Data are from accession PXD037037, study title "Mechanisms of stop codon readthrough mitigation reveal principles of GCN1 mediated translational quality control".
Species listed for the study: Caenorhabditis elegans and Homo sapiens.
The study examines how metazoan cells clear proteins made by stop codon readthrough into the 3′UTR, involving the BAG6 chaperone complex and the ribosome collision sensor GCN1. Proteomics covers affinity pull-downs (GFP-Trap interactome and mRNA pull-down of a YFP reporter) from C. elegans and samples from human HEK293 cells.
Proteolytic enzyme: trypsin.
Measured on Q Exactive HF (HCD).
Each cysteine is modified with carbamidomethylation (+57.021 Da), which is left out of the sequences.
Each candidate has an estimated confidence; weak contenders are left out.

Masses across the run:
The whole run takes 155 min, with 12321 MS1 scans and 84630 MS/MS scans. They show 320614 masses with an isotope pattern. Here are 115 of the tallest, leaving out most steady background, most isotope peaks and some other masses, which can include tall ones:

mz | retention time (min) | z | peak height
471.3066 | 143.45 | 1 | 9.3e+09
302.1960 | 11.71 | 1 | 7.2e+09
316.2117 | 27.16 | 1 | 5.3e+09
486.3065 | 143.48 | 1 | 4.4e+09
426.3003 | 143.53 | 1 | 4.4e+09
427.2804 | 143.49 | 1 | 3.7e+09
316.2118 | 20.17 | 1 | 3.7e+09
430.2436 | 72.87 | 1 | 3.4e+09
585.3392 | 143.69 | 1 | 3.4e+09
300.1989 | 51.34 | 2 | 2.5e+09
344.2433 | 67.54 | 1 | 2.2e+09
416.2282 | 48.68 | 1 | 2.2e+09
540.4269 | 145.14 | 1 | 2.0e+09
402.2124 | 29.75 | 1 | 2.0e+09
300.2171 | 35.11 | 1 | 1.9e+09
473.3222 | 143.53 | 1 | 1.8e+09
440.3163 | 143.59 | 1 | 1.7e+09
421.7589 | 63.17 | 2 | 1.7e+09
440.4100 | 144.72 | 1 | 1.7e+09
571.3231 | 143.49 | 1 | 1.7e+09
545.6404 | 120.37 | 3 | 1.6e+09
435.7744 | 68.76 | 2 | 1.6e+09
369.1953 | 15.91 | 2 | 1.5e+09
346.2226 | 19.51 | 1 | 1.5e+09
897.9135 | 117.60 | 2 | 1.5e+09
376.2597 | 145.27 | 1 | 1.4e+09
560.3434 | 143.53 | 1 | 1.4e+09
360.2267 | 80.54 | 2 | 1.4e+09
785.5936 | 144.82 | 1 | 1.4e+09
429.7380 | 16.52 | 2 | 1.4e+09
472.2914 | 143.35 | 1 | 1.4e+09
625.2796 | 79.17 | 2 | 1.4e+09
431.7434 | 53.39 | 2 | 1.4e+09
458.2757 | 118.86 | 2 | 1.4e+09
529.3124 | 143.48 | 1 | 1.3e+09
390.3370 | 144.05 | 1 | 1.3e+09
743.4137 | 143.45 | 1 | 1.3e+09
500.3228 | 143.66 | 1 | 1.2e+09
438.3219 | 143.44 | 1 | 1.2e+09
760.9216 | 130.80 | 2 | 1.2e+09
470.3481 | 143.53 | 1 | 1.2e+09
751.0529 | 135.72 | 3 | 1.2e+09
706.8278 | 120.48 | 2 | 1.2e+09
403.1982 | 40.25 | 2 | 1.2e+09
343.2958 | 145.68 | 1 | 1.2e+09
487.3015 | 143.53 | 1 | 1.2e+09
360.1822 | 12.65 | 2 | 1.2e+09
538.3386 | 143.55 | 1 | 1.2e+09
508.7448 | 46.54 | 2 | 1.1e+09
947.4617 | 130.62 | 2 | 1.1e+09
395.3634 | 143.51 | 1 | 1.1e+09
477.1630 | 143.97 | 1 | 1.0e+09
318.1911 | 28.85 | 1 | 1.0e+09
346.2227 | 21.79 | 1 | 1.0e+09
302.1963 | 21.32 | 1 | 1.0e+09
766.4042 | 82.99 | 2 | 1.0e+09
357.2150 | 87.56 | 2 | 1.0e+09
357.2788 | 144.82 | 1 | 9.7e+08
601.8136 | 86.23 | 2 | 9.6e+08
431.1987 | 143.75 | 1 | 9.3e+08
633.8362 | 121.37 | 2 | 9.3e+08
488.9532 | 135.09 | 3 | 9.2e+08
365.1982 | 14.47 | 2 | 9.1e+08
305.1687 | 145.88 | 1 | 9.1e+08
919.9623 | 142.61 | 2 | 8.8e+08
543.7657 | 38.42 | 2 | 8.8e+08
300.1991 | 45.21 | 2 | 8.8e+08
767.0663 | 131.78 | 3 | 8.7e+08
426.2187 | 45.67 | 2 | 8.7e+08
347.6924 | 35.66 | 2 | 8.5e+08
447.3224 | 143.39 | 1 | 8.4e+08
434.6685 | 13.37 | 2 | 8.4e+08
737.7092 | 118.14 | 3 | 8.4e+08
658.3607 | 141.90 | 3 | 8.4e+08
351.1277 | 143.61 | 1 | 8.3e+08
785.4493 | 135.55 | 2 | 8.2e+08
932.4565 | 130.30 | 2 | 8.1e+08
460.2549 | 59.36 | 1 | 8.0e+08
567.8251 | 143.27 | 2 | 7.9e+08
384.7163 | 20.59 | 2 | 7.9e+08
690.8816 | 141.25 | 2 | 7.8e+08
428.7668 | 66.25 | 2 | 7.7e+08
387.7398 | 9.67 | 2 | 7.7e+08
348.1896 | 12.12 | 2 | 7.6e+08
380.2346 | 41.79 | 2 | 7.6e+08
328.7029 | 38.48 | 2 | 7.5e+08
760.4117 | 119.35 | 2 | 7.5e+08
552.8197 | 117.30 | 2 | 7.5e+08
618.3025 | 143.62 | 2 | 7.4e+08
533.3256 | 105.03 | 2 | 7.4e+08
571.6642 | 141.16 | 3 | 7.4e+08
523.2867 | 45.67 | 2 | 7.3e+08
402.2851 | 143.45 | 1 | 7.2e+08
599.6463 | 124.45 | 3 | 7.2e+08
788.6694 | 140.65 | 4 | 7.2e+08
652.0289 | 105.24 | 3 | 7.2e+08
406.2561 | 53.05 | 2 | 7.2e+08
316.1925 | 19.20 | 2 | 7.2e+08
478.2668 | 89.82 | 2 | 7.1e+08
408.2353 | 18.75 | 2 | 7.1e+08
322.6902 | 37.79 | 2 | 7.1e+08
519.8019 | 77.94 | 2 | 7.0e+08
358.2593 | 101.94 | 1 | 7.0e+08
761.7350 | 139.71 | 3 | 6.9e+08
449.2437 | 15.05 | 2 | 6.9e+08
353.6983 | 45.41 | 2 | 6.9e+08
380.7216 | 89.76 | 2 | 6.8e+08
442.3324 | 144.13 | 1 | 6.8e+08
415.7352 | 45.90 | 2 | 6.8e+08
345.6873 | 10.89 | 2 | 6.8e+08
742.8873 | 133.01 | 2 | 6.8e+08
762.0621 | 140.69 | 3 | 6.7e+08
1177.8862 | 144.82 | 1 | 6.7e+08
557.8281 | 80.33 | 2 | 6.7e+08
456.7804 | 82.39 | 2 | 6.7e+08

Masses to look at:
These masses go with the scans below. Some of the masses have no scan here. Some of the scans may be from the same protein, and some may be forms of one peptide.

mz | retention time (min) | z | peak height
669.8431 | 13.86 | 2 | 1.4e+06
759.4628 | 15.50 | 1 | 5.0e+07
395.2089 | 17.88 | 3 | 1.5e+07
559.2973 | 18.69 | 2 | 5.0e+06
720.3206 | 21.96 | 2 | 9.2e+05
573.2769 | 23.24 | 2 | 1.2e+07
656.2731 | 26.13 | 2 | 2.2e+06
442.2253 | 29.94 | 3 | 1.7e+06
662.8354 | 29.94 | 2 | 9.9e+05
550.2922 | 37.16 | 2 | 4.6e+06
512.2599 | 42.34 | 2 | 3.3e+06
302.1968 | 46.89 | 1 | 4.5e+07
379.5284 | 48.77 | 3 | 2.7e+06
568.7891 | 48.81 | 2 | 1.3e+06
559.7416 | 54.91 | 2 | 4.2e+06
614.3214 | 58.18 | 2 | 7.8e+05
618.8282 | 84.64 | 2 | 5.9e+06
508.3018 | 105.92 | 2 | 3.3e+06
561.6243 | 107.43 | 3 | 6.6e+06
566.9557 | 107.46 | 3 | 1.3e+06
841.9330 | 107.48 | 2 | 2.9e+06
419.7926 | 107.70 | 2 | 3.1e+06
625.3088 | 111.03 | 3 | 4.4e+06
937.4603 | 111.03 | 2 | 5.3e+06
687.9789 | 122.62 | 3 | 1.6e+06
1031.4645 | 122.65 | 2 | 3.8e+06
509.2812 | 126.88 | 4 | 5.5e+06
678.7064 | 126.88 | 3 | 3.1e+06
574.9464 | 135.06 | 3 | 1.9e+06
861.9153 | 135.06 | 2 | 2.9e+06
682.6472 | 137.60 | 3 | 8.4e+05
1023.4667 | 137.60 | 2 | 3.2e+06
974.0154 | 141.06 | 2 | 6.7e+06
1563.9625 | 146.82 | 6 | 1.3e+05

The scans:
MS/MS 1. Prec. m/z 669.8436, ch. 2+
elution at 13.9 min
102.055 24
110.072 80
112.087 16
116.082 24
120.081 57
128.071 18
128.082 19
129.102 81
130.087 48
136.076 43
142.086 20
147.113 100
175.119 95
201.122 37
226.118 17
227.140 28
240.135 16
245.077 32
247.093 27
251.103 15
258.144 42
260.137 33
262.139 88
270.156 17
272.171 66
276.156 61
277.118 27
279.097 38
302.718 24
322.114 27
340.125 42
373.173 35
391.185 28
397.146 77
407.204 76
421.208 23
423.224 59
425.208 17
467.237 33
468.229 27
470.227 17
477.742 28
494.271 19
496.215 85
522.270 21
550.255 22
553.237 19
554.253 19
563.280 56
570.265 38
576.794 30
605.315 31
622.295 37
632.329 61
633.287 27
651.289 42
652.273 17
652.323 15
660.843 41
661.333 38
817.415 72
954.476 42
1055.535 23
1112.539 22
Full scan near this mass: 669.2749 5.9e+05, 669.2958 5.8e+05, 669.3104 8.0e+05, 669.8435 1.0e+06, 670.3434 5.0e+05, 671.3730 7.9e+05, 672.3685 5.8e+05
First choice: unknown

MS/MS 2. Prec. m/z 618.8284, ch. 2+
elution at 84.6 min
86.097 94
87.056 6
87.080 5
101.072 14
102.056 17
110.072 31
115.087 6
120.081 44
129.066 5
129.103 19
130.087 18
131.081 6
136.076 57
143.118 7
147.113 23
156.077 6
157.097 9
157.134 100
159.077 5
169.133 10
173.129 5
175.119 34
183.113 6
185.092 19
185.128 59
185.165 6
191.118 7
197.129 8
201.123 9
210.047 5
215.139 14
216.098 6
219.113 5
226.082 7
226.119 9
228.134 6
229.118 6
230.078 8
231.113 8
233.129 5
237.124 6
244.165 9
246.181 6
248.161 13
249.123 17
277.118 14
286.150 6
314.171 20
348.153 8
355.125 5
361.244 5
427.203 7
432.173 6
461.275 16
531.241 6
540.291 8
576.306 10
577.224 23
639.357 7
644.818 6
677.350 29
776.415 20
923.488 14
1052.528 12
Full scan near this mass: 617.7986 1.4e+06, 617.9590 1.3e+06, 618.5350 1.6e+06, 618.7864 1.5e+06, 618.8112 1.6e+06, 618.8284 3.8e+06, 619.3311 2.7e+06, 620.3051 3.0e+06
First choice: AIEFVTDSQVK, probability 99%
Peak labels:
147.11 y1
246.18 y2
461.28 y4
576.31 y5
677.35 y6
776.42 y7
923.49 y8
1052.53 y9
185.13 b2
314.17 b3
129.10 y1-18
130.09 y1-17
157.13 a2
173.13 int. VT-28
183.11 int. VT-18
201.12 int. VT
216.10 int. SQ
228.13 int. QV
249.12 int. EF-28
277.12 int. EF
432.17 int. TDSQ
86.10 immonium L/I
101.07 immonium Q
102.06 immonium E
120.08 immonium F

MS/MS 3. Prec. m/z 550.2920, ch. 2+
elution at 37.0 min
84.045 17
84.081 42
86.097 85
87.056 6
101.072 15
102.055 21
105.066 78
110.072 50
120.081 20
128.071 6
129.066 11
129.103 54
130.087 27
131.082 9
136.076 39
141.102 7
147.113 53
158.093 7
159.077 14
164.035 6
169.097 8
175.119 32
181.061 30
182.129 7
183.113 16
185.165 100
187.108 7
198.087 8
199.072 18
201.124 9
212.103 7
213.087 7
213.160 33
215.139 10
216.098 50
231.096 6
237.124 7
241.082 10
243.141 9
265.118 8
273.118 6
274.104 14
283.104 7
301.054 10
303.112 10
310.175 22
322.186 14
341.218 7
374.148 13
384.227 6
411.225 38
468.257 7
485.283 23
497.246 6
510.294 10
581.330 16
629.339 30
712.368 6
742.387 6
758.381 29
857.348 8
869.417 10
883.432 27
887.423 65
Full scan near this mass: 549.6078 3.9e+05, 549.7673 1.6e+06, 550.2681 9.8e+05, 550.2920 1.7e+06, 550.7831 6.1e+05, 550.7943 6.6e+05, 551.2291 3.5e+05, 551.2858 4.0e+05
First choice: VIEEGSPNVR, probability 99%
Peak labels:
175.12 y1
485.28 y4
629.34 y6
758.38 y7
887.42 y8
213.16 b2
158.09 y1-17
468.26 y4-17
869.42 y8-18
185.17 a2
274.10 int. EGS
84.05 immonium E-18
86.10 immonium L/I
87.06 immonium N
102.06 immonium E

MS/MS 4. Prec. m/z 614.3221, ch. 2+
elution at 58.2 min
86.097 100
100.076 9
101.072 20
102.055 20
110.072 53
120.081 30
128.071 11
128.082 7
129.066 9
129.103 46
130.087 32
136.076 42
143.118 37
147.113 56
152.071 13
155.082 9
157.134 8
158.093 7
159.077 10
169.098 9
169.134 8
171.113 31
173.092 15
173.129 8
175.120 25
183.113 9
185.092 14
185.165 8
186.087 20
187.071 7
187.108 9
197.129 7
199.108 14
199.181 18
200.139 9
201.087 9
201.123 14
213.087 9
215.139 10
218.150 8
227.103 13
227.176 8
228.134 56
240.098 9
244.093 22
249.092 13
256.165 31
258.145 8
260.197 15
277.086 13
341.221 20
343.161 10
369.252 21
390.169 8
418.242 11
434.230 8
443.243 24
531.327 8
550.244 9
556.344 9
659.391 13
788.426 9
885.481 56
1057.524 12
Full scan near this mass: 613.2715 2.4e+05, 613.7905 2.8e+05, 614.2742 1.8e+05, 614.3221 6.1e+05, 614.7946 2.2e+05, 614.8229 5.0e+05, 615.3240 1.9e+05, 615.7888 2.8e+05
First choice: VAGDPEQLATAR, probability 99%
Peak labels:
175.12 y1
418.24 y4
531.33 y5
659.39 y6
788.43 y7
885.48 y8
443.24 y8(2+)
1057.52 y10
171.11 b2
228.13 b3
343.16 b4
158.09 y1-17
143.12 a2
200.14 a3
244.09 int. AGD
86.10 immonium L/I
101.07 immonium Q
102.06 immonium E

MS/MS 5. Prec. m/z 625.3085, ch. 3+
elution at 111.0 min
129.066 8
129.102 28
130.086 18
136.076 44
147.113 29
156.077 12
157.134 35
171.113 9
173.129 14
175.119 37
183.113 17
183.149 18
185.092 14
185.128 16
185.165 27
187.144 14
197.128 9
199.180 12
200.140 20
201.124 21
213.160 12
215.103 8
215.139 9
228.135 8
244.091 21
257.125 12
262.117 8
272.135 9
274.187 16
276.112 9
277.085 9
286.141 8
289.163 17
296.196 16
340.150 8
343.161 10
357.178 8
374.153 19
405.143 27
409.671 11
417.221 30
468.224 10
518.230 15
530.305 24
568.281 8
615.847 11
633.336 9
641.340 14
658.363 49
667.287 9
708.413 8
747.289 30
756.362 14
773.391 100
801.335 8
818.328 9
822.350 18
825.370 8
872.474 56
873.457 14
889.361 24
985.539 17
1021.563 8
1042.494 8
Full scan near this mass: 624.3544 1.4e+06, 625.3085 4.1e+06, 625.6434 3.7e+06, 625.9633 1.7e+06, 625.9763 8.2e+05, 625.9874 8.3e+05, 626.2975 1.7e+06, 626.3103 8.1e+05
First choice: M[Oxidation]EQINDAALVDQLQNR, probability 99%
Peak labels:
175.12 y1
289.16 y2
417.22 y3
530.31 y4
658.36 y5
773.39 y6
872.47 y7
985.54 y8
277.09 b2
405.14 b3
518.23 b4
747.29 b6
818.33 b7
889.36 b8
272.14 y2-17
641.34 y5-17
756.36 y6-17
825.37 b8-64
157.13 int. AL-28
185.13 int. AL
185.17 int. LV-28
200.14 int. IN-28
213.16 int. LV
215.10 int. VD
228.14 int. IN
244.09 int. DQ
343.16 int. IND
357.18 int. DQL

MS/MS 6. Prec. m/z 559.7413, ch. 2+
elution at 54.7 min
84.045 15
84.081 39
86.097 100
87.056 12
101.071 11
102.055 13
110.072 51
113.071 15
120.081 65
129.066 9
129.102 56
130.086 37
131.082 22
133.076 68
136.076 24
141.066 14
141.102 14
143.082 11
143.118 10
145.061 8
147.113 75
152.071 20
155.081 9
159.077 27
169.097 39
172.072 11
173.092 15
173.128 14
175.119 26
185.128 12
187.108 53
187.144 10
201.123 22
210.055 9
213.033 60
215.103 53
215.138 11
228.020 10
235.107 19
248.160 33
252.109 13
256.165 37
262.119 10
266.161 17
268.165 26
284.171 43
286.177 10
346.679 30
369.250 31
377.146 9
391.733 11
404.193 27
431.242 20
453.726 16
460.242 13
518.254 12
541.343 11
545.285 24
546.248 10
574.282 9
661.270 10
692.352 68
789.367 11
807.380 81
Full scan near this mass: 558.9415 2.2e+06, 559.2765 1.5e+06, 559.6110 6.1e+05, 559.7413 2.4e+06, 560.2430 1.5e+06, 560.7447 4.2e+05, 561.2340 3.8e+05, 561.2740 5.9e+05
First choice: not identified

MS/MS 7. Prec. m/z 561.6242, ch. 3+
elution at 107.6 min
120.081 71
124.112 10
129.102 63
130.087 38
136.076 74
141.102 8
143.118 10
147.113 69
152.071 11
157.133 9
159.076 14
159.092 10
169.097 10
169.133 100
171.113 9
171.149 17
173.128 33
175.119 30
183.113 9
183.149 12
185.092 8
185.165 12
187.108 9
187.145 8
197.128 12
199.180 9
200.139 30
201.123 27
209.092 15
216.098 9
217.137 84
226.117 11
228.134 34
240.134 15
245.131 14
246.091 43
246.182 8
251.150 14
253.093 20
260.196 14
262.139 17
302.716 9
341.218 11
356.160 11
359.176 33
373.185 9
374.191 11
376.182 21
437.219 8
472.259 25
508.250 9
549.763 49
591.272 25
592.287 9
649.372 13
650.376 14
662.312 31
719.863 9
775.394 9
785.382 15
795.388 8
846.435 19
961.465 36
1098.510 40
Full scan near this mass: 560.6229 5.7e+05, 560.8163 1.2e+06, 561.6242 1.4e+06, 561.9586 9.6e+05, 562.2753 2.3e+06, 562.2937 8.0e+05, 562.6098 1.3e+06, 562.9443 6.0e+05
First choice: IMNLIHDALASQNDK, probability 99%
Peak labels:
147.11 y1
262.14 y2
376.18 y3
591.27 y5
662.31 y6
775.39 y7
846.44 y8
961.47 y9
1098.51 y10
549.76 y10(2+)
719.86 y13(2+)
785.38 y14(2+)
245.13 b2
359.18 b3
472.26 b4
129.10 y1-18
130.09 y1-17
217.14 a2
341.22 int. NLI

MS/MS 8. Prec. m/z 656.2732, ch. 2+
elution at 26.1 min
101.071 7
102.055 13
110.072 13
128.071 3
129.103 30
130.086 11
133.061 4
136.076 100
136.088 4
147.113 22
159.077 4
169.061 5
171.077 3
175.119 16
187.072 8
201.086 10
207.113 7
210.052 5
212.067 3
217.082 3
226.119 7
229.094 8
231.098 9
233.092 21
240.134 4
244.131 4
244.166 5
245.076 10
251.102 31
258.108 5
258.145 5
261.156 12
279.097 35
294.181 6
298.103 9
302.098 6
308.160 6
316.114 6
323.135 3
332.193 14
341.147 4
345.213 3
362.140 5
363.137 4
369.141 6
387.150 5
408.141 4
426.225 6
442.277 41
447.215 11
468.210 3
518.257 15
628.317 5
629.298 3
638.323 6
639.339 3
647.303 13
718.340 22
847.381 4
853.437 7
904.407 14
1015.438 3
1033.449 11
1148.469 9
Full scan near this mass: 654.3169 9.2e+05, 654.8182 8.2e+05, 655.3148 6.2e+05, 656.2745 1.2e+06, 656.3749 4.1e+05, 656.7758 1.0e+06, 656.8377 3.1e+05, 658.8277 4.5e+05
First choice: YDEGEAEADANK, probability 99%
Peak labels:
147.11 y1
261.16 y2
332.19 y3
447.22 y4
518.26 y5
647.30 y6
718.34 y7
847.38 y8
904.41 y9
1033.45 y10
1148.47 y11
279.10 b2
408.14 b3
129.10 y1-18
130.09 y1-17
244.13 y2-17
629.30 y6-18
1015.44 y10-18
251.10 a2
159.08 int. EG-28
169.06 int. EG-18
187.07 int. EG
201.09 int. EA
217.08 int. DE-28
245.08 int. DE
258.11 int. GEA
298.10 int. EGE-18
302.10 int. DEG
316.11 int. EGE
387.15 int. EGEA
102.06 immonium E
136.08 immonium Y

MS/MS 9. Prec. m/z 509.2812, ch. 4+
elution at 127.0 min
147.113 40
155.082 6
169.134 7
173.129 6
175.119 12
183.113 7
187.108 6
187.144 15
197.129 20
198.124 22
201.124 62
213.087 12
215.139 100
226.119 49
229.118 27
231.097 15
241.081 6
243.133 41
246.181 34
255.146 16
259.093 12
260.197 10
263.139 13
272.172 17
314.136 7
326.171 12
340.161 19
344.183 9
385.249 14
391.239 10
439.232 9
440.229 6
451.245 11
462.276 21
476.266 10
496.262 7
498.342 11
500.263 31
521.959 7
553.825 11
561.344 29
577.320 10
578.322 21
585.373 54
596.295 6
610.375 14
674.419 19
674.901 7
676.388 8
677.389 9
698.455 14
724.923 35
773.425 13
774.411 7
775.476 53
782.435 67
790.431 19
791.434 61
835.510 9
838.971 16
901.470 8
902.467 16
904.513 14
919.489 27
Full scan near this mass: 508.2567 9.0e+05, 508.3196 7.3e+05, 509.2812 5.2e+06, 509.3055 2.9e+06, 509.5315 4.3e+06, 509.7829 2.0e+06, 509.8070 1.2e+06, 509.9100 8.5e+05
First choice: VEEIDTQIRDHLSLLPR, probability 99%
Peak labels:
175.12 y1
272.17 y2
498.34 y4
585.37 y5
698.46 y6
835.51 y7
553.83 y9(2+)
610.38 y10(2+)
724.92 y12(2+)
782.44 y13(2+)
521.96 y13(3+)
838.97 y14(2+)
229.12 b2
255.15 y2-17
773.43 y13-18(2+)
201.12 a2
Further peaks fit a co-eluting peptide: LETIVAMLK, charge 2, m/z 509.31; its peaks: y1 147.11, b2 243.13, y2 260.20, b3 344.18, y3 391.24, y4 462.28, y5 561.34, y7 775.48, y8 904.51

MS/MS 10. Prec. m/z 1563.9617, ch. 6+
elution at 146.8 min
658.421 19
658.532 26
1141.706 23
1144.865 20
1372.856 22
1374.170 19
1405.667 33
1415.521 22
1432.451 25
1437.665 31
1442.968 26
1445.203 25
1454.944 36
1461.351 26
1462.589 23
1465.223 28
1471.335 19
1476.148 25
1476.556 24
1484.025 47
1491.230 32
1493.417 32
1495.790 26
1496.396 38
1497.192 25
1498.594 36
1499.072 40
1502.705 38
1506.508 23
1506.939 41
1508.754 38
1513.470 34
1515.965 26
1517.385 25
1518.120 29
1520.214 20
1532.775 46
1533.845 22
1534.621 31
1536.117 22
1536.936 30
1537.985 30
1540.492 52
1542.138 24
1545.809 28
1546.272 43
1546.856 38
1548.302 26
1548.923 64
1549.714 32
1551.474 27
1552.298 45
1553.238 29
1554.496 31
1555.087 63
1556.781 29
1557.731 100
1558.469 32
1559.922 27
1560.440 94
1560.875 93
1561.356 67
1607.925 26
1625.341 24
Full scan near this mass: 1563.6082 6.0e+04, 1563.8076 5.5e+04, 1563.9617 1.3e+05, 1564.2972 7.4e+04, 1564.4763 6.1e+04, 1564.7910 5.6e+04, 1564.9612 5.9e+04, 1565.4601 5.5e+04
First choice: unidentified

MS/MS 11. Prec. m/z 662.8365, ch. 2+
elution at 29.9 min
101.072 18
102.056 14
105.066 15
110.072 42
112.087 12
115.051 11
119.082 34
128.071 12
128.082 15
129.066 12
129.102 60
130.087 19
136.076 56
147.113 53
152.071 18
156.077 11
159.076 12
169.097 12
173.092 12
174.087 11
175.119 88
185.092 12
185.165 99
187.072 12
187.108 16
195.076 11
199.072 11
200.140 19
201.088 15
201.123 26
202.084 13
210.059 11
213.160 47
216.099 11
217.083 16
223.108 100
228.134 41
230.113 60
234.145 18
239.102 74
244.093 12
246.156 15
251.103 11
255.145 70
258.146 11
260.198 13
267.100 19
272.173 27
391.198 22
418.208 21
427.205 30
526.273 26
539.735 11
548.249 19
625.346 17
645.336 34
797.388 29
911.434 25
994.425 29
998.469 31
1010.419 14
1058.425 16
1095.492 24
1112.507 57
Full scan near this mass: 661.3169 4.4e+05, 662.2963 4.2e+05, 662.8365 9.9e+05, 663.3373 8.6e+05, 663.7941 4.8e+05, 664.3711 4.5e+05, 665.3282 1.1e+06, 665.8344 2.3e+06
First choice: LVNSNGDVVHDR, probability 99%
Peak labels:
175.12 y1
427.21 y3
526.27 y4
625.35 y5
797.39 y7
911.43 y8
998.47 y9
1112.51 y10
213.16 b2
1095.49 y10-17
548.25 y10-17(2+)
185.17 a2
110.07 immonium H
112.09 immonium R-17

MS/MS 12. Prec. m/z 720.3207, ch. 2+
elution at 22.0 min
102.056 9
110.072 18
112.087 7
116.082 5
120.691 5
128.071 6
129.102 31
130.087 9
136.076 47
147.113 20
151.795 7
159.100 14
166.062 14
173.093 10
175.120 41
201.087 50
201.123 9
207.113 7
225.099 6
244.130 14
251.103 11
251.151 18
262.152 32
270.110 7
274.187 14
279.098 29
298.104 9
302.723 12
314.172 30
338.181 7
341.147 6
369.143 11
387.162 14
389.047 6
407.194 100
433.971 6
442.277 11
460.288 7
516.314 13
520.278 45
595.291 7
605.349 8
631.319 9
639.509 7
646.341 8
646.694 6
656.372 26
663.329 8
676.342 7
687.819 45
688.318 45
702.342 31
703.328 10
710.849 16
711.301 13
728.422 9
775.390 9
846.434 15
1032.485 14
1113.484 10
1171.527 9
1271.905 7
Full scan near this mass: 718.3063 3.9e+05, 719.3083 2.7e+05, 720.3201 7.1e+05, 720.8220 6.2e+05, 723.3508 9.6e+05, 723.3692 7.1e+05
Relative to scan 8, this peptide measures about 128.10 Da heavier. The peaks in common include that scan's b2 and y1. Shifted by that mass: that scan's y3 to 460.29 (y4 here), y6 to 775.39 (y7 here), y7 to 846.43 (y8 here), y9 to 1032.49 (y10 here).
First choice: YDEGEAEADANKK, probability 95%
Peak labels:
147.11 y1
460.29 y4
775.39 y7
846.43 y8
1032.49 y10
279.10 b2
129.10 y1-18
130.09 y1-17
442.28 y4-18
251.10 a2
102.06 immonium E
136.08 immonium Y

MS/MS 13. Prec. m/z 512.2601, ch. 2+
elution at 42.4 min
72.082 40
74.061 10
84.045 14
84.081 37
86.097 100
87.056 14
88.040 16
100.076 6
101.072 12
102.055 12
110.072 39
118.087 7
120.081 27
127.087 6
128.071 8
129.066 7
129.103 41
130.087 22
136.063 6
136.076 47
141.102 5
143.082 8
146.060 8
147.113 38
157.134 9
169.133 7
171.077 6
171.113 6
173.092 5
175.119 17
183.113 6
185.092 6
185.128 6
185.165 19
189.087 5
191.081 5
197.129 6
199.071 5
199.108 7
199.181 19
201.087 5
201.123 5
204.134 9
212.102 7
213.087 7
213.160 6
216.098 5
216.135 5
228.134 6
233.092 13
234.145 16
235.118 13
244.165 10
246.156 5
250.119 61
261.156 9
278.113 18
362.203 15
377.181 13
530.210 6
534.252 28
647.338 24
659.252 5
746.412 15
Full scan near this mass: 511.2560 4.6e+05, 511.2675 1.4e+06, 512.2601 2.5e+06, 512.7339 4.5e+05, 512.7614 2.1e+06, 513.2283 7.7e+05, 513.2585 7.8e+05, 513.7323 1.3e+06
First choice: none found

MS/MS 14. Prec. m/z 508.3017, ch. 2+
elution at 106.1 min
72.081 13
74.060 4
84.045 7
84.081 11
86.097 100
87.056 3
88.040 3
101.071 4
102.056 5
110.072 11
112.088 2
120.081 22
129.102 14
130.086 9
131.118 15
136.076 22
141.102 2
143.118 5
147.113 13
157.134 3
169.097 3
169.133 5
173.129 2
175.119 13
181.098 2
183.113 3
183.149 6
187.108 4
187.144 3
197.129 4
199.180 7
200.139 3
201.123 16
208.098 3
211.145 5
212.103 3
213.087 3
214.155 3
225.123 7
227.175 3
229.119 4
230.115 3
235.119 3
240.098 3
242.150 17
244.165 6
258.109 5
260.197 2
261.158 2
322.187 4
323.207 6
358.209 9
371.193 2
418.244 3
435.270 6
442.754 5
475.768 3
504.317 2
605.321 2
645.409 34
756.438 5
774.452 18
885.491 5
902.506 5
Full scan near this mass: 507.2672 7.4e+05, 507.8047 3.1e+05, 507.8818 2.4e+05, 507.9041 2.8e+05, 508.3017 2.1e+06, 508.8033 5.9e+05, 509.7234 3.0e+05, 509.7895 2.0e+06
First choice: IQEPILFR, probability 99%
Peak labels:
175.12 y1
322.19 y2
435.27 y3
645.41 y5
323.21 y5(2+)
774.45 y6
902.51 y7
242.15 b2
371.19 b3
418.24 y3-17
756.44 y6-18
885.49 y7-17
442.75 y7-18(2+)
225.12 b2-17
214.16 a2
183.15 int. PI-28
199.18 int. IL-28
211.15 int. PI
227.18 int. IL
230.12 int. QE-28
240.10 int. QE-18
258.11 int. QE
261.16 int. LF
84.05 immonium E-18
86.10 immonium L/I
101.07 immonium Q
102.06 immonium E
112.09 immonium R-17
120.08 immonium F

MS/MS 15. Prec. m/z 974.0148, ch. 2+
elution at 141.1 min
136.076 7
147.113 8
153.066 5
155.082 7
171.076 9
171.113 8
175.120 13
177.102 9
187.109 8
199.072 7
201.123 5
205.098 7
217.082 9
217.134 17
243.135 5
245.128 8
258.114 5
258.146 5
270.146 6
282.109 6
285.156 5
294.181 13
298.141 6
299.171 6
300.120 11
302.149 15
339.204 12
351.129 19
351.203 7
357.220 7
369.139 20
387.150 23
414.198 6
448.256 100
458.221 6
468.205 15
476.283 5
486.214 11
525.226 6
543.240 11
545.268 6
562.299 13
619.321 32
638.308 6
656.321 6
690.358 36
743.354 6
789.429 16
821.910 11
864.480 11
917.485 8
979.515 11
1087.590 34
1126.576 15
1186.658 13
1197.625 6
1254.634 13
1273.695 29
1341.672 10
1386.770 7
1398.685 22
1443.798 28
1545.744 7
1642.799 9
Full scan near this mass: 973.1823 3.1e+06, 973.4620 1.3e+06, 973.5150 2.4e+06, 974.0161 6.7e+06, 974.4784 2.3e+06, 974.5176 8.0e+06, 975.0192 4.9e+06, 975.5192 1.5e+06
First choice: ESTSVGLSVLGQVAGNPGFK, probability 99%
Peak labels:
147.11 y1
294.18 y2
351.20 y3
448.26 y4
562.30 y5
619.32 y6
690.36 y7
789.43 y8
917.49 y9
1087.59 y11
1186.66 y12
1273.70 y13
1386.77 y14
1443.80 y15
217.08 b2
545.27 y5-17
199.07 b2-18
300.12 b3-18
387.15 b4-18
543.24 b6-18
656.32 b7-18
743.35 b8-18
155.08 int. PG
171.11 int. GL
177.10 int. GF-28
187.11 int. SV
201.12 int. LS
205.10 int. GF
258.15 int. GLS
285.16 int. GQV
299.17 int. LGQ
302.15 int. PGF

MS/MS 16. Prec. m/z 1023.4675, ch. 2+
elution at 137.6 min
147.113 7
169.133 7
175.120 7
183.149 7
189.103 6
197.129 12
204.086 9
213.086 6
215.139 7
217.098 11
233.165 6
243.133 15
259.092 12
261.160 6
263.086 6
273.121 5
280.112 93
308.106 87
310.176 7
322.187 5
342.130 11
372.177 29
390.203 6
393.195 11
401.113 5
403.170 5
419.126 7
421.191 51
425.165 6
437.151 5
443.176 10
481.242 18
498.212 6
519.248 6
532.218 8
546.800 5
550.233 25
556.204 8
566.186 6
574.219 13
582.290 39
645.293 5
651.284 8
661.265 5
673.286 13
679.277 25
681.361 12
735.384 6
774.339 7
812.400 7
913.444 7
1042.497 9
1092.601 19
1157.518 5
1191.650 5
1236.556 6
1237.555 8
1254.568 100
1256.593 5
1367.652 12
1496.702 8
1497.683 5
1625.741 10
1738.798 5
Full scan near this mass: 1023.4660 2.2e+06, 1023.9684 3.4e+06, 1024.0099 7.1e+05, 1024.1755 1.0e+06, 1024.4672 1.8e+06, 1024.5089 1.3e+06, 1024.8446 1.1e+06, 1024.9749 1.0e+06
First choice: CFIEEIPDETMVTGNYK, probability 99%
Peak labels:
147.11 y1
310.18 y2
481.24 y4
582.29 y5
681.36 y6
812.40 y7
913.44 y8
1042.50 y9
1157.52 y10
1254.57 y11
1367.65 y12
1496.70 y13
1625.74 y14
308.11 b2
421.19 b3
550.23 b4
679.28 b5
1236.56 y11-18
1237.56 y11-17
532.22 b4-18
661.27 b5-18
280.11 a2
393.20 a3
651.28 a5
213.09 int. PD
215.14 int. IE-28
233.17 int. FI-28
243.13 int. IE
259.09 int. EE
261.16 int. FI
273.12 int. TGN
342.13 int. PDE
372.18 int. IEE
390.20 int. FIE
443.18 int. PDET
519.25 int. FIEE
574.22 int. PDETM
673.29 int. PDETMV

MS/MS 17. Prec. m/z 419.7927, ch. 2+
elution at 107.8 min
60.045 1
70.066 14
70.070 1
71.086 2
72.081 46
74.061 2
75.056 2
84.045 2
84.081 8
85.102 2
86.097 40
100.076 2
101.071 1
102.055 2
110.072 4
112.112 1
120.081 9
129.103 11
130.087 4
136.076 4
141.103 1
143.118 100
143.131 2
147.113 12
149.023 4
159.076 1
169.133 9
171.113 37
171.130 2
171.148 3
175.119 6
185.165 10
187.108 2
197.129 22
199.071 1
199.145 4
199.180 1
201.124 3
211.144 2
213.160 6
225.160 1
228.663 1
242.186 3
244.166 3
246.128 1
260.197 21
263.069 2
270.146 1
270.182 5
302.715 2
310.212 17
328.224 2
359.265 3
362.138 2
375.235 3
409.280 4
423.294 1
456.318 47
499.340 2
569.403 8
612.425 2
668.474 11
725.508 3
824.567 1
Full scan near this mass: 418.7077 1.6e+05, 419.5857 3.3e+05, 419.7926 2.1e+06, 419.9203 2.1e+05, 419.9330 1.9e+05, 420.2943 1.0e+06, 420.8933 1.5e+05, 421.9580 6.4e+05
First choice: AVVIPVLK, probability 98%
Peak labels:
147.11 y1
260.20 y2
359.27 y3
456.32 y4
228.66 y4(2+)
569.40 y5
668.47 y6
171.11 b2
270.18 b3
129.10 y1-18
130.09 y1-17
143.12 a2
242.19 a3
169.13 int. PV-28
171.15 int. VV-28
185.17 int. VI-28
197.13 int. PV
199.15 int. VV
211.14 int. IP
213.16 int. VI
310.21 int. VIP
409.28 int. VVIP
423.29 int. IPVL
70.07 immonium P
72.08 immonium V
84.08 immonium K-17
86.10 immonium L/I

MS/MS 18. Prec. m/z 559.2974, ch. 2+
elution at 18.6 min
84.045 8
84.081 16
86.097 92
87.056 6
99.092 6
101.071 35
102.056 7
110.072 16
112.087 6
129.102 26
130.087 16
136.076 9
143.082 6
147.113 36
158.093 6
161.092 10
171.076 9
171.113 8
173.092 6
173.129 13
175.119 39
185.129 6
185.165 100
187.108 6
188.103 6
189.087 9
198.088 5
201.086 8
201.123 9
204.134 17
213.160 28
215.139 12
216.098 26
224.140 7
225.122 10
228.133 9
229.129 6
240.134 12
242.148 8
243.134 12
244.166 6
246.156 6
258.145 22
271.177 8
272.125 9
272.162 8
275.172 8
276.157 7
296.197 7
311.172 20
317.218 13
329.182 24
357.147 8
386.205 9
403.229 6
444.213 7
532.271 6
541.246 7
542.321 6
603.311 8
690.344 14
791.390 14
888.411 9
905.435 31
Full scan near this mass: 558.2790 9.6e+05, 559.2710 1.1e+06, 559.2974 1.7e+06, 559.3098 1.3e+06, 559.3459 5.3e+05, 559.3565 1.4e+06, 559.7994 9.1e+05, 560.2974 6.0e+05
First choice: VINTSAEQQK, probability 99%
Peak labels:
147.11 y1
275.17 y2
403.23 y3
532.27 y4
603.31 y5
690.34 y6
791.39 y7
905.44 y8
213.16 b2
129.10 y1-18
130.09 y1-17
258.15 y2-17
386.21 y3-17
888.41 y8-17
444.21 y8-18(2+)
185.17 a2
161.09 int. TS-28
171.08 int. TS-18
173.09 int. AE-28
188.10 int. NT-28
189.09 int. TS
198.09 int. NT-18
201.09 int. AE
216.10 int. NT
228.13 int. IN
311.17 int. INT-18
329.18 int. INT
84.05 immonium E-18
84.08 immonium K-17
86.10 immonium L/I
87.06 immonium N
101.07 immonium Q
102.06 immonium E

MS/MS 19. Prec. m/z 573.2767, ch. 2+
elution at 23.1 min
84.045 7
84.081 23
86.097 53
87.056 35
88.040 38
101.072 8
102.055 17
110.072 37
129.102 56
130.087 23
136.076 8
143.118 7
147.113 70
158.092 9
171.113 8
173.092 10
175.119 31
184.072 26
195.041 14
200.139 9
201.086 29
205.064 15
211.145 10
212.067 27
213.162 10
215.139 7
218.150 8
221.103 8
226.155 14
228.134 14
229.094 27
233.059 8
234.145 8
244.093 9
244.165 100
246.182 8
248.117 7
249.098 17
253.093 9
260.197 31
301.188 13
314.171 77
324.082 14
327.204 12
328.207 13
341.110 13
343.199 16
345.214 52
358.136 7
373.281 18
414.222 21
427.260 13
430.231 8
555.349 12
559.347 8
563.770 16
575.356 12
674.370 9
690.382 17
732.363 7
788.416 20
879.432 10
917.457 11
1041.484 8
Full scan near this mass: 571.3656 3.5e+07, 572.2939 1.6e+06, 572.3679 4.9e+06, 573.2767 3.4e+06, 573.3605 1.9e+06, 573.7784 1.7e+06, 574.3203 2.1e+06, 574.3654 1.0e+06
First choice: NNENDTITPK, probability 99%
Peak labels:
147.11 y1
244.17 y2
345.21 y3
559.35 y5
674.37 y6
788.42 y7
917.46 y8
229.09 b2
358.14 b3
129.10 y1-18
130.09 y1-17
226.16 y2-18
327.20 y3-18
212.07 b2-17
341.11 b3-17
87.06 a1
84.05 immonium E-18
84.08 immonium K-17
86.10 immonium L/I
88.04 immonium D
102.06 immonium E

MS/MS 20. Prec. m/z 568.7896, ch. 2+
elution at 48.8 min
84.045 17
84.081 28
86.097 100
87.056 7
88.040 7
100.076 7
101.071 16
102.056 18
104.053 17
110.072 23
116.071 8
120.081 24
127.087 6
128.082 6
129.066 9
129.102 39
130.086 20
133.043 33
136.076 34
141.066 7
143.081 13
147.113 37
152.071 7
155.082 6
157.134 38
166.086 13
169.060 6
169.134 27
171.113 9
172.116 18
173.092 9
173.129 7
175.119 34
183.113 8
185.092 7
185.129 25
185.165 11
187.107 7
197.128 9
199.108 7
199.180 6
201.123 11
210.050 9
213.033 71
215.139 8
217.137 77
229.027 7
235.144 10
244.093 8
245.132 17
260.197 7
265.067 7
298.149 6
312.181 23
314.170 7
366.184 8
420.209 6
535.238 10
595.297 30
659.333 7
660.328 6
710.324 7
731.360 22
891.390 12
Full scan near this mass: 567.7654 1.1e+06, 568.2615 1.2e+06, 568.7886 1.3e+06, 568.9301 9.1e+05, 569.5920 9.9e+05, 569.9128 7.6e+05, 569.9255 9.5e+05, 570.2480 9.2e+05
First choice: AIEIDPADHR, probability 95%
Peak labels:
175.12 y1
312.18 y2
595.30 y5
298.15 y5(2+)
710.32 y6
185.13 b2
314.17 b3
157.13 a2
84.05 immonium E-18
86.10 immonium L/I
88.04 immonium D
102.06 immonium E
110.07 immonium H

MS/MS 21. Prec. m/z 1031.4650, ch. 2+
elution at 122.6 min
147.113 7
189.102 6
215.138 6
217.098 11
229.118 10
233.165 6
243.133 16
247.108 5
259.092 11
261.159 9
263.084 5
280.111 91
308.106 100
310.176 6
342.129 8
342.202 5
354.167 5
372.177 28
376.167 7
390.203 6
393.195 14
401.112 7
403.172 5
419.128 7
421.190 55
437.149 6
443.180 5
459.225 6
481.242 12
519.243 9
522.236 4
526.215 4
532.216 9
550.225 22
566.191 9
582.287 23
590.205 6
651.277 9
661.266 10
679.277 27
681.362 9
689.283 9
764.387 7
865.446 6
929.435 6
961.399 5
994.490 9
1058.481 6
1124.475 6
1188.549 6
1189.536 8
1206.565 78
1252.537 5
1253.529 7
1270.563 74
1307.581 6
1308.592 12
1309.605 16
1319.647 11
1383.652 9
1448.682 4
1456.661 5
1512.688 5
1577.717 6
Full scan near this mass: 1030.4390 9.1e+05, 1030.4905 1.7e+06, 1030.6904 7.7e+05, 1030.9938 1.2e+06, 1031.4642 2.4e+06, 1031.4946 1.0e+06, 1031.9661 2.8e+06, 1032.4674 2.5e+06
Against scan 16, this peptide measures about 15.99 Da heavier. Shared peaks include scan 16's b2, b3, b5, y1, y2, y4, y5 and y6. Moved by the same mass: that scan's y8 to 929.44, y9 to 1058.48, y11 to 1270.56, y12 to 1383.65, y13 to 1512.69.
First choice: CFIEEIPDETM[Oxidation]VTGNYK, probability 99%
Peak labels:
147.11 y1
310.18 y2
481.24 y4
582.29 y5
681.36 y6
929.44 y8
1058.48 y9
1270.56 y11
1383.65 y12
1512.69 y13
308.11 b2
421.19 b3
679.28 b5
865.45 y8-64
994.49 y9-64
1206.57 y11-64
1253.53 y11-17
1319.65 y12-64
1448.68 y13-64
661.27 b5-18
280.11 a2
393.20 a3
651.28 a5
215.14 int. IE-28
233.17 int. FI-28
243.13 int. IE
259.09 int. EE
261.16 int. FI
342.13 int. PDE
354.17 int. IEE-18
372.18 int. IEE
390.20 int. FIE
443.18 int. PDET
519.24 int. FIEE
689.28 int. PDETM[Oxidation]V

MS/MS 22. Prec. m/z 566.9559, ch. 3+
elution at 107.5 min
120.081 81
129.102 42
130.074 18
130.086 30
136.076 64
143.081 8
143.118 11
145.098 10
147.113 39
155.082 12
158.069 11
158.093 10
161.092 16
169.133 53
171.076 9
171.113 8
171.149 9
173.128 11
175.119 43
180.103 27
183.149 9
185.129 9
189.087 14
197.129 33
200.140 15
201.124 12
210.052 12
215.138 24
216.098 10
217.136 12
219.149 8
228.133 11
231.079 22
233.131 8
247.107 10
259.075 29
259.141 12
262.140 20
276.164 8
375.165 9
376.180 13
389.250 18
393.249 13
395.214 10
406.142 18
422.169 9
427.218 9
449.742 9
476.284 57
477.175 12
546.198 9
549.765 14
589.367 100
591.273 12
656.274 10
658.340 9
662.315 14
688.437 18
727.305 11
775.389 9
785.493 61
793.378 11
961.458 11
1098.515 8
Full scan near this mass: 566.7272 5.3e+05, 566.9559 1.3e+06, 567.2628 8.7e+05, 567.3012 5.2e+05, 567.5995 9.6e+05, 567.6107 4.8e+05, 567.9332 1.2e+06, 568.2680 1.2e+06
Compared with scan 7, this peptide measures about 16.00 Da heavier. Recurring here: that scan's y2, y3, y5, y6, y7, y9, y10 and y10(2+). Shifted by that mass, divided by the ion's charge: scan 7's b3 to 375.17, y14(2+) to 793.38.
First choice: IM[Oxidation]NLIHDALASQNDK, probability 99%
Peak labels:
147.11 y1
262.14 y2
376.18 y3
591.27 y5
662.32 y6
775.39 y7
961.46 y9
1098.52 y10
549.77 y10(2+)
793.38 y14(2+)
375.17 b3
427.22 b7(2+)
129.10 y1-18
130.09 y1-17
197.13 b2-64
233.13 a2

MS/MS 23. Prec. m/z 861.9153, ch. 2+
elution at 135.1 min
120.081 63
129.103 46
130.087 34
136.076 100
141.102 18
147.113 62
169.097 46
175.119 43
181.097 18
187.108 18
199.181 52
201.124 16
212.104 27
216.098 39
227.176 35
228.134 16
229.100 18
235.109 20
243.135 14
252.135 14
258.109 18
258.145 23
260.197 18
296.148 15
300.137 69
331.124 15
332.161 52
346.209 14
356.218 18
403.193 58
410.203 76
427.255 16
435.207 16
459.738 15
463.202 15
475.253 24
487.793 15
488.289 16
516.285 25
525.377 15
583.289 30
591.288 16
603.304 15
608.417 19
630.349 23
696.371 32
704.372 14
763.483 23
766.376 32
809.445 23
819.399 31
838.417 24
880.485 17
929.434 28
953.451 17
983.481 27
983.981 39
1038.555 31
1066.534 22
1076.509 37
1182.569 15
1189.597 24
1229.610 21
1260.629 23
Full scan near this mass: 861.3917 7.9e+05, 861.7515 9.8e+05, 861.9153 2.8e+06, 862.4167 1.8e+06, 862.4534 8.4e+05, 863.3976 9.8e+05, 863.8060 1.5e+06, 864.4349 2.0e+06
First choice: MPAYALFYYQEAQK, probability 99%
Peak labels:
147.11 y1
346.21 y3
475.25 y4
603.30 y5
766.38 y6
929.43 y7
1076.51 y8
1189.60 y9
1260.63 y10
229.10 b2
300.14 b3
463.20 b4
129.10 y1-18
130.09 y1-17
258.15 y2-17
435.21 a4
332.16 int. PAY
516.29 int. PAYAL
120.08 immonium F
136.08 immonium Y
Further peaks fit a co-eluting peptide: IIEAIYEM[Oxidation]LGPEVTK, charge 2, m/z 861.46; its peaks: b2 227.18, b3 356.22, b4 427.26, y6 630.35, y10 1182.57

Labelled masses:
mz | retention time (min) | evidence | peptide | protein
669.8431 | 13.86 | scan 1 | unlabelled | -
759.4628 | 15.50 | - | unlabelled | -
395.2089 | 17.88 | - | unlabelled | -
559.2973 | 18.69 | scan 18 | VINTSAEQQK | SHSP domain-containing protein (A0A1I6CMC9)
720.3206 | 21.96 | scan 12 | YDEGEAEADANKK | ddx-46
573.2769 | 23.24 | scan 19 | NNENDTITPK | C6 domain-containing protein (A0A4V0IJ83)
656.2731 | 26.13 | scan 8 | YDEGEAEADANK | ddx-46
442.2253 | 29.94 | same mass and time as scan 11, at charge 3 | LVNSNGDVVHDR | C30H6.8
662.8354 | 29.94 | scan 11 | LVNSNGDVVHDR | C30H6.8
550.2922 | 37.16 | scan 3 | VIEEGSPNVR | SHSP domain-containing protein (A0A1I6CMC9)
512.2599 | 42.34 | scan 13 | unlabelled | -
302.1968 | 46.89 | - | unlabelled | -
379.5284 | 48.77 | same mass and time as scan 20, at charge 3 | AIEIDPADHR | mat-3
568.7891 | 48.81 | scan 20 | AIEIDPADHR | mat-3
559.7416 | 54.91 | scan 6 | unlabelled | -
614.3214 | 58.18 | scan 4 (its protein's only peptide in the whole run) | VAGDPEQLATAR | Rho-GAP domain-containing protein (A0A5S9MQG4) (rests on one peptide)
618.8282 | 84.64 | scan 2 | AIEFVTDSQVK | C16C10.8
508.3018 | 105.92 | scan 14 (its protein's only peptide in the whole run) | IQEPILFR | Copper transport protein (A4V4W7) (rests on one peptide)
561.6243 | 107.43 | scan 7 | IMNLIHDALASQNDK | pqn-70
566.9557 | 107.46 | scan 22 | IM[Oxidation]NLIHDALASQNDK | pqn-70
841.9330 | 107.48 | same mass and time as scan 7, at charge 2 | IMNLIHDALASQNDK | pqn-70
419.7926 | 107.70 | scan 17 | AVVIPVLK | C30H6.8
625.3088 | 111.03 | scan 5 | M[Oxidation]EQINDAALVDQLQNR | pqn-70
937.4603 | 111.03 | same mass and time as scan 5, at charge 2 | M[Oxidation]EQINDAALVDQLQNR | pqn-70
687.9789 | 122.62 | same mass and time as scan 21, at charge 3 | CFIEEIPDETM[Oxidation]VTGNYK | tmed-4
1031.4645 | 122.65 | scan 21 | CFIEEIPDETM[Oxidation]VTGNYK | tmed-4
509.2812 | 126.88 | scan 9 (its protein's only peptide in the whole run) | VEEIDTQIRDHLSLLPR | sqv-8 (rests on one peptide)
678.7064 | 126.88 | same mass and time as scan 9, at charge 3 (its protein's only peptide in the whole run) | VEEIDTQIRDHLSLLPR | sqv-8 (rests on one peptide)
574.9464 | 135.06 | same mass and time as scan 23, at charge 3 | MPAYALFYYQEAQK | mat-3
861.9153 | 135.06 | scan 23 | MPAYALFYYQEAQK | mat-3
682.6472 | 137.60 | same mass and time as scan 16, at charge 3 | CFIEEIPDETMVTGNYK | tmed-4
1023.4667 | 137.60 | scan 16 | CFIEEIPDETMVTGNYK | tmed-4
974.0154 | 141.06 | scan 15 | ESTSVGLSVLGQVAGNPGFK | ucr-2.2
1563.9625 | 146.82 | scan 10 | unlabelled | -

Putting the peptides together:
- Scans 3 and 18: 2 peptides of SHSP domain-containing protein (CELE_Y55F3BR.6, A0A1I6CMC9). These scans cover residues 91-100 and 243-252 of its 253 residues.
- Scans 5, 7 and 22: 2 peptides of Prion-like-(Q/N-rich)-domain-bearing protein (pqn-70, Q7JLH5). These scans cover residues 173-203 of its 243 residues.
- Scans 8 and 12: 2 peptides of RNA helicase (ddx-46, Q965K2). These scans cover residues 715-727 of its 970 residues.
- Scans 11 and 17: 2 peptides of protein-disulfide reductase (C30H6.8, Q9XVR3). These scans cover residues 133-152 of its 178 residues.
- Scans 20 and 23: 2 peptides of Cell division cycle protein 23 homolog (mat-3, Q19294). These scans cover residues 460-469 and 483-496 of its 673 residues.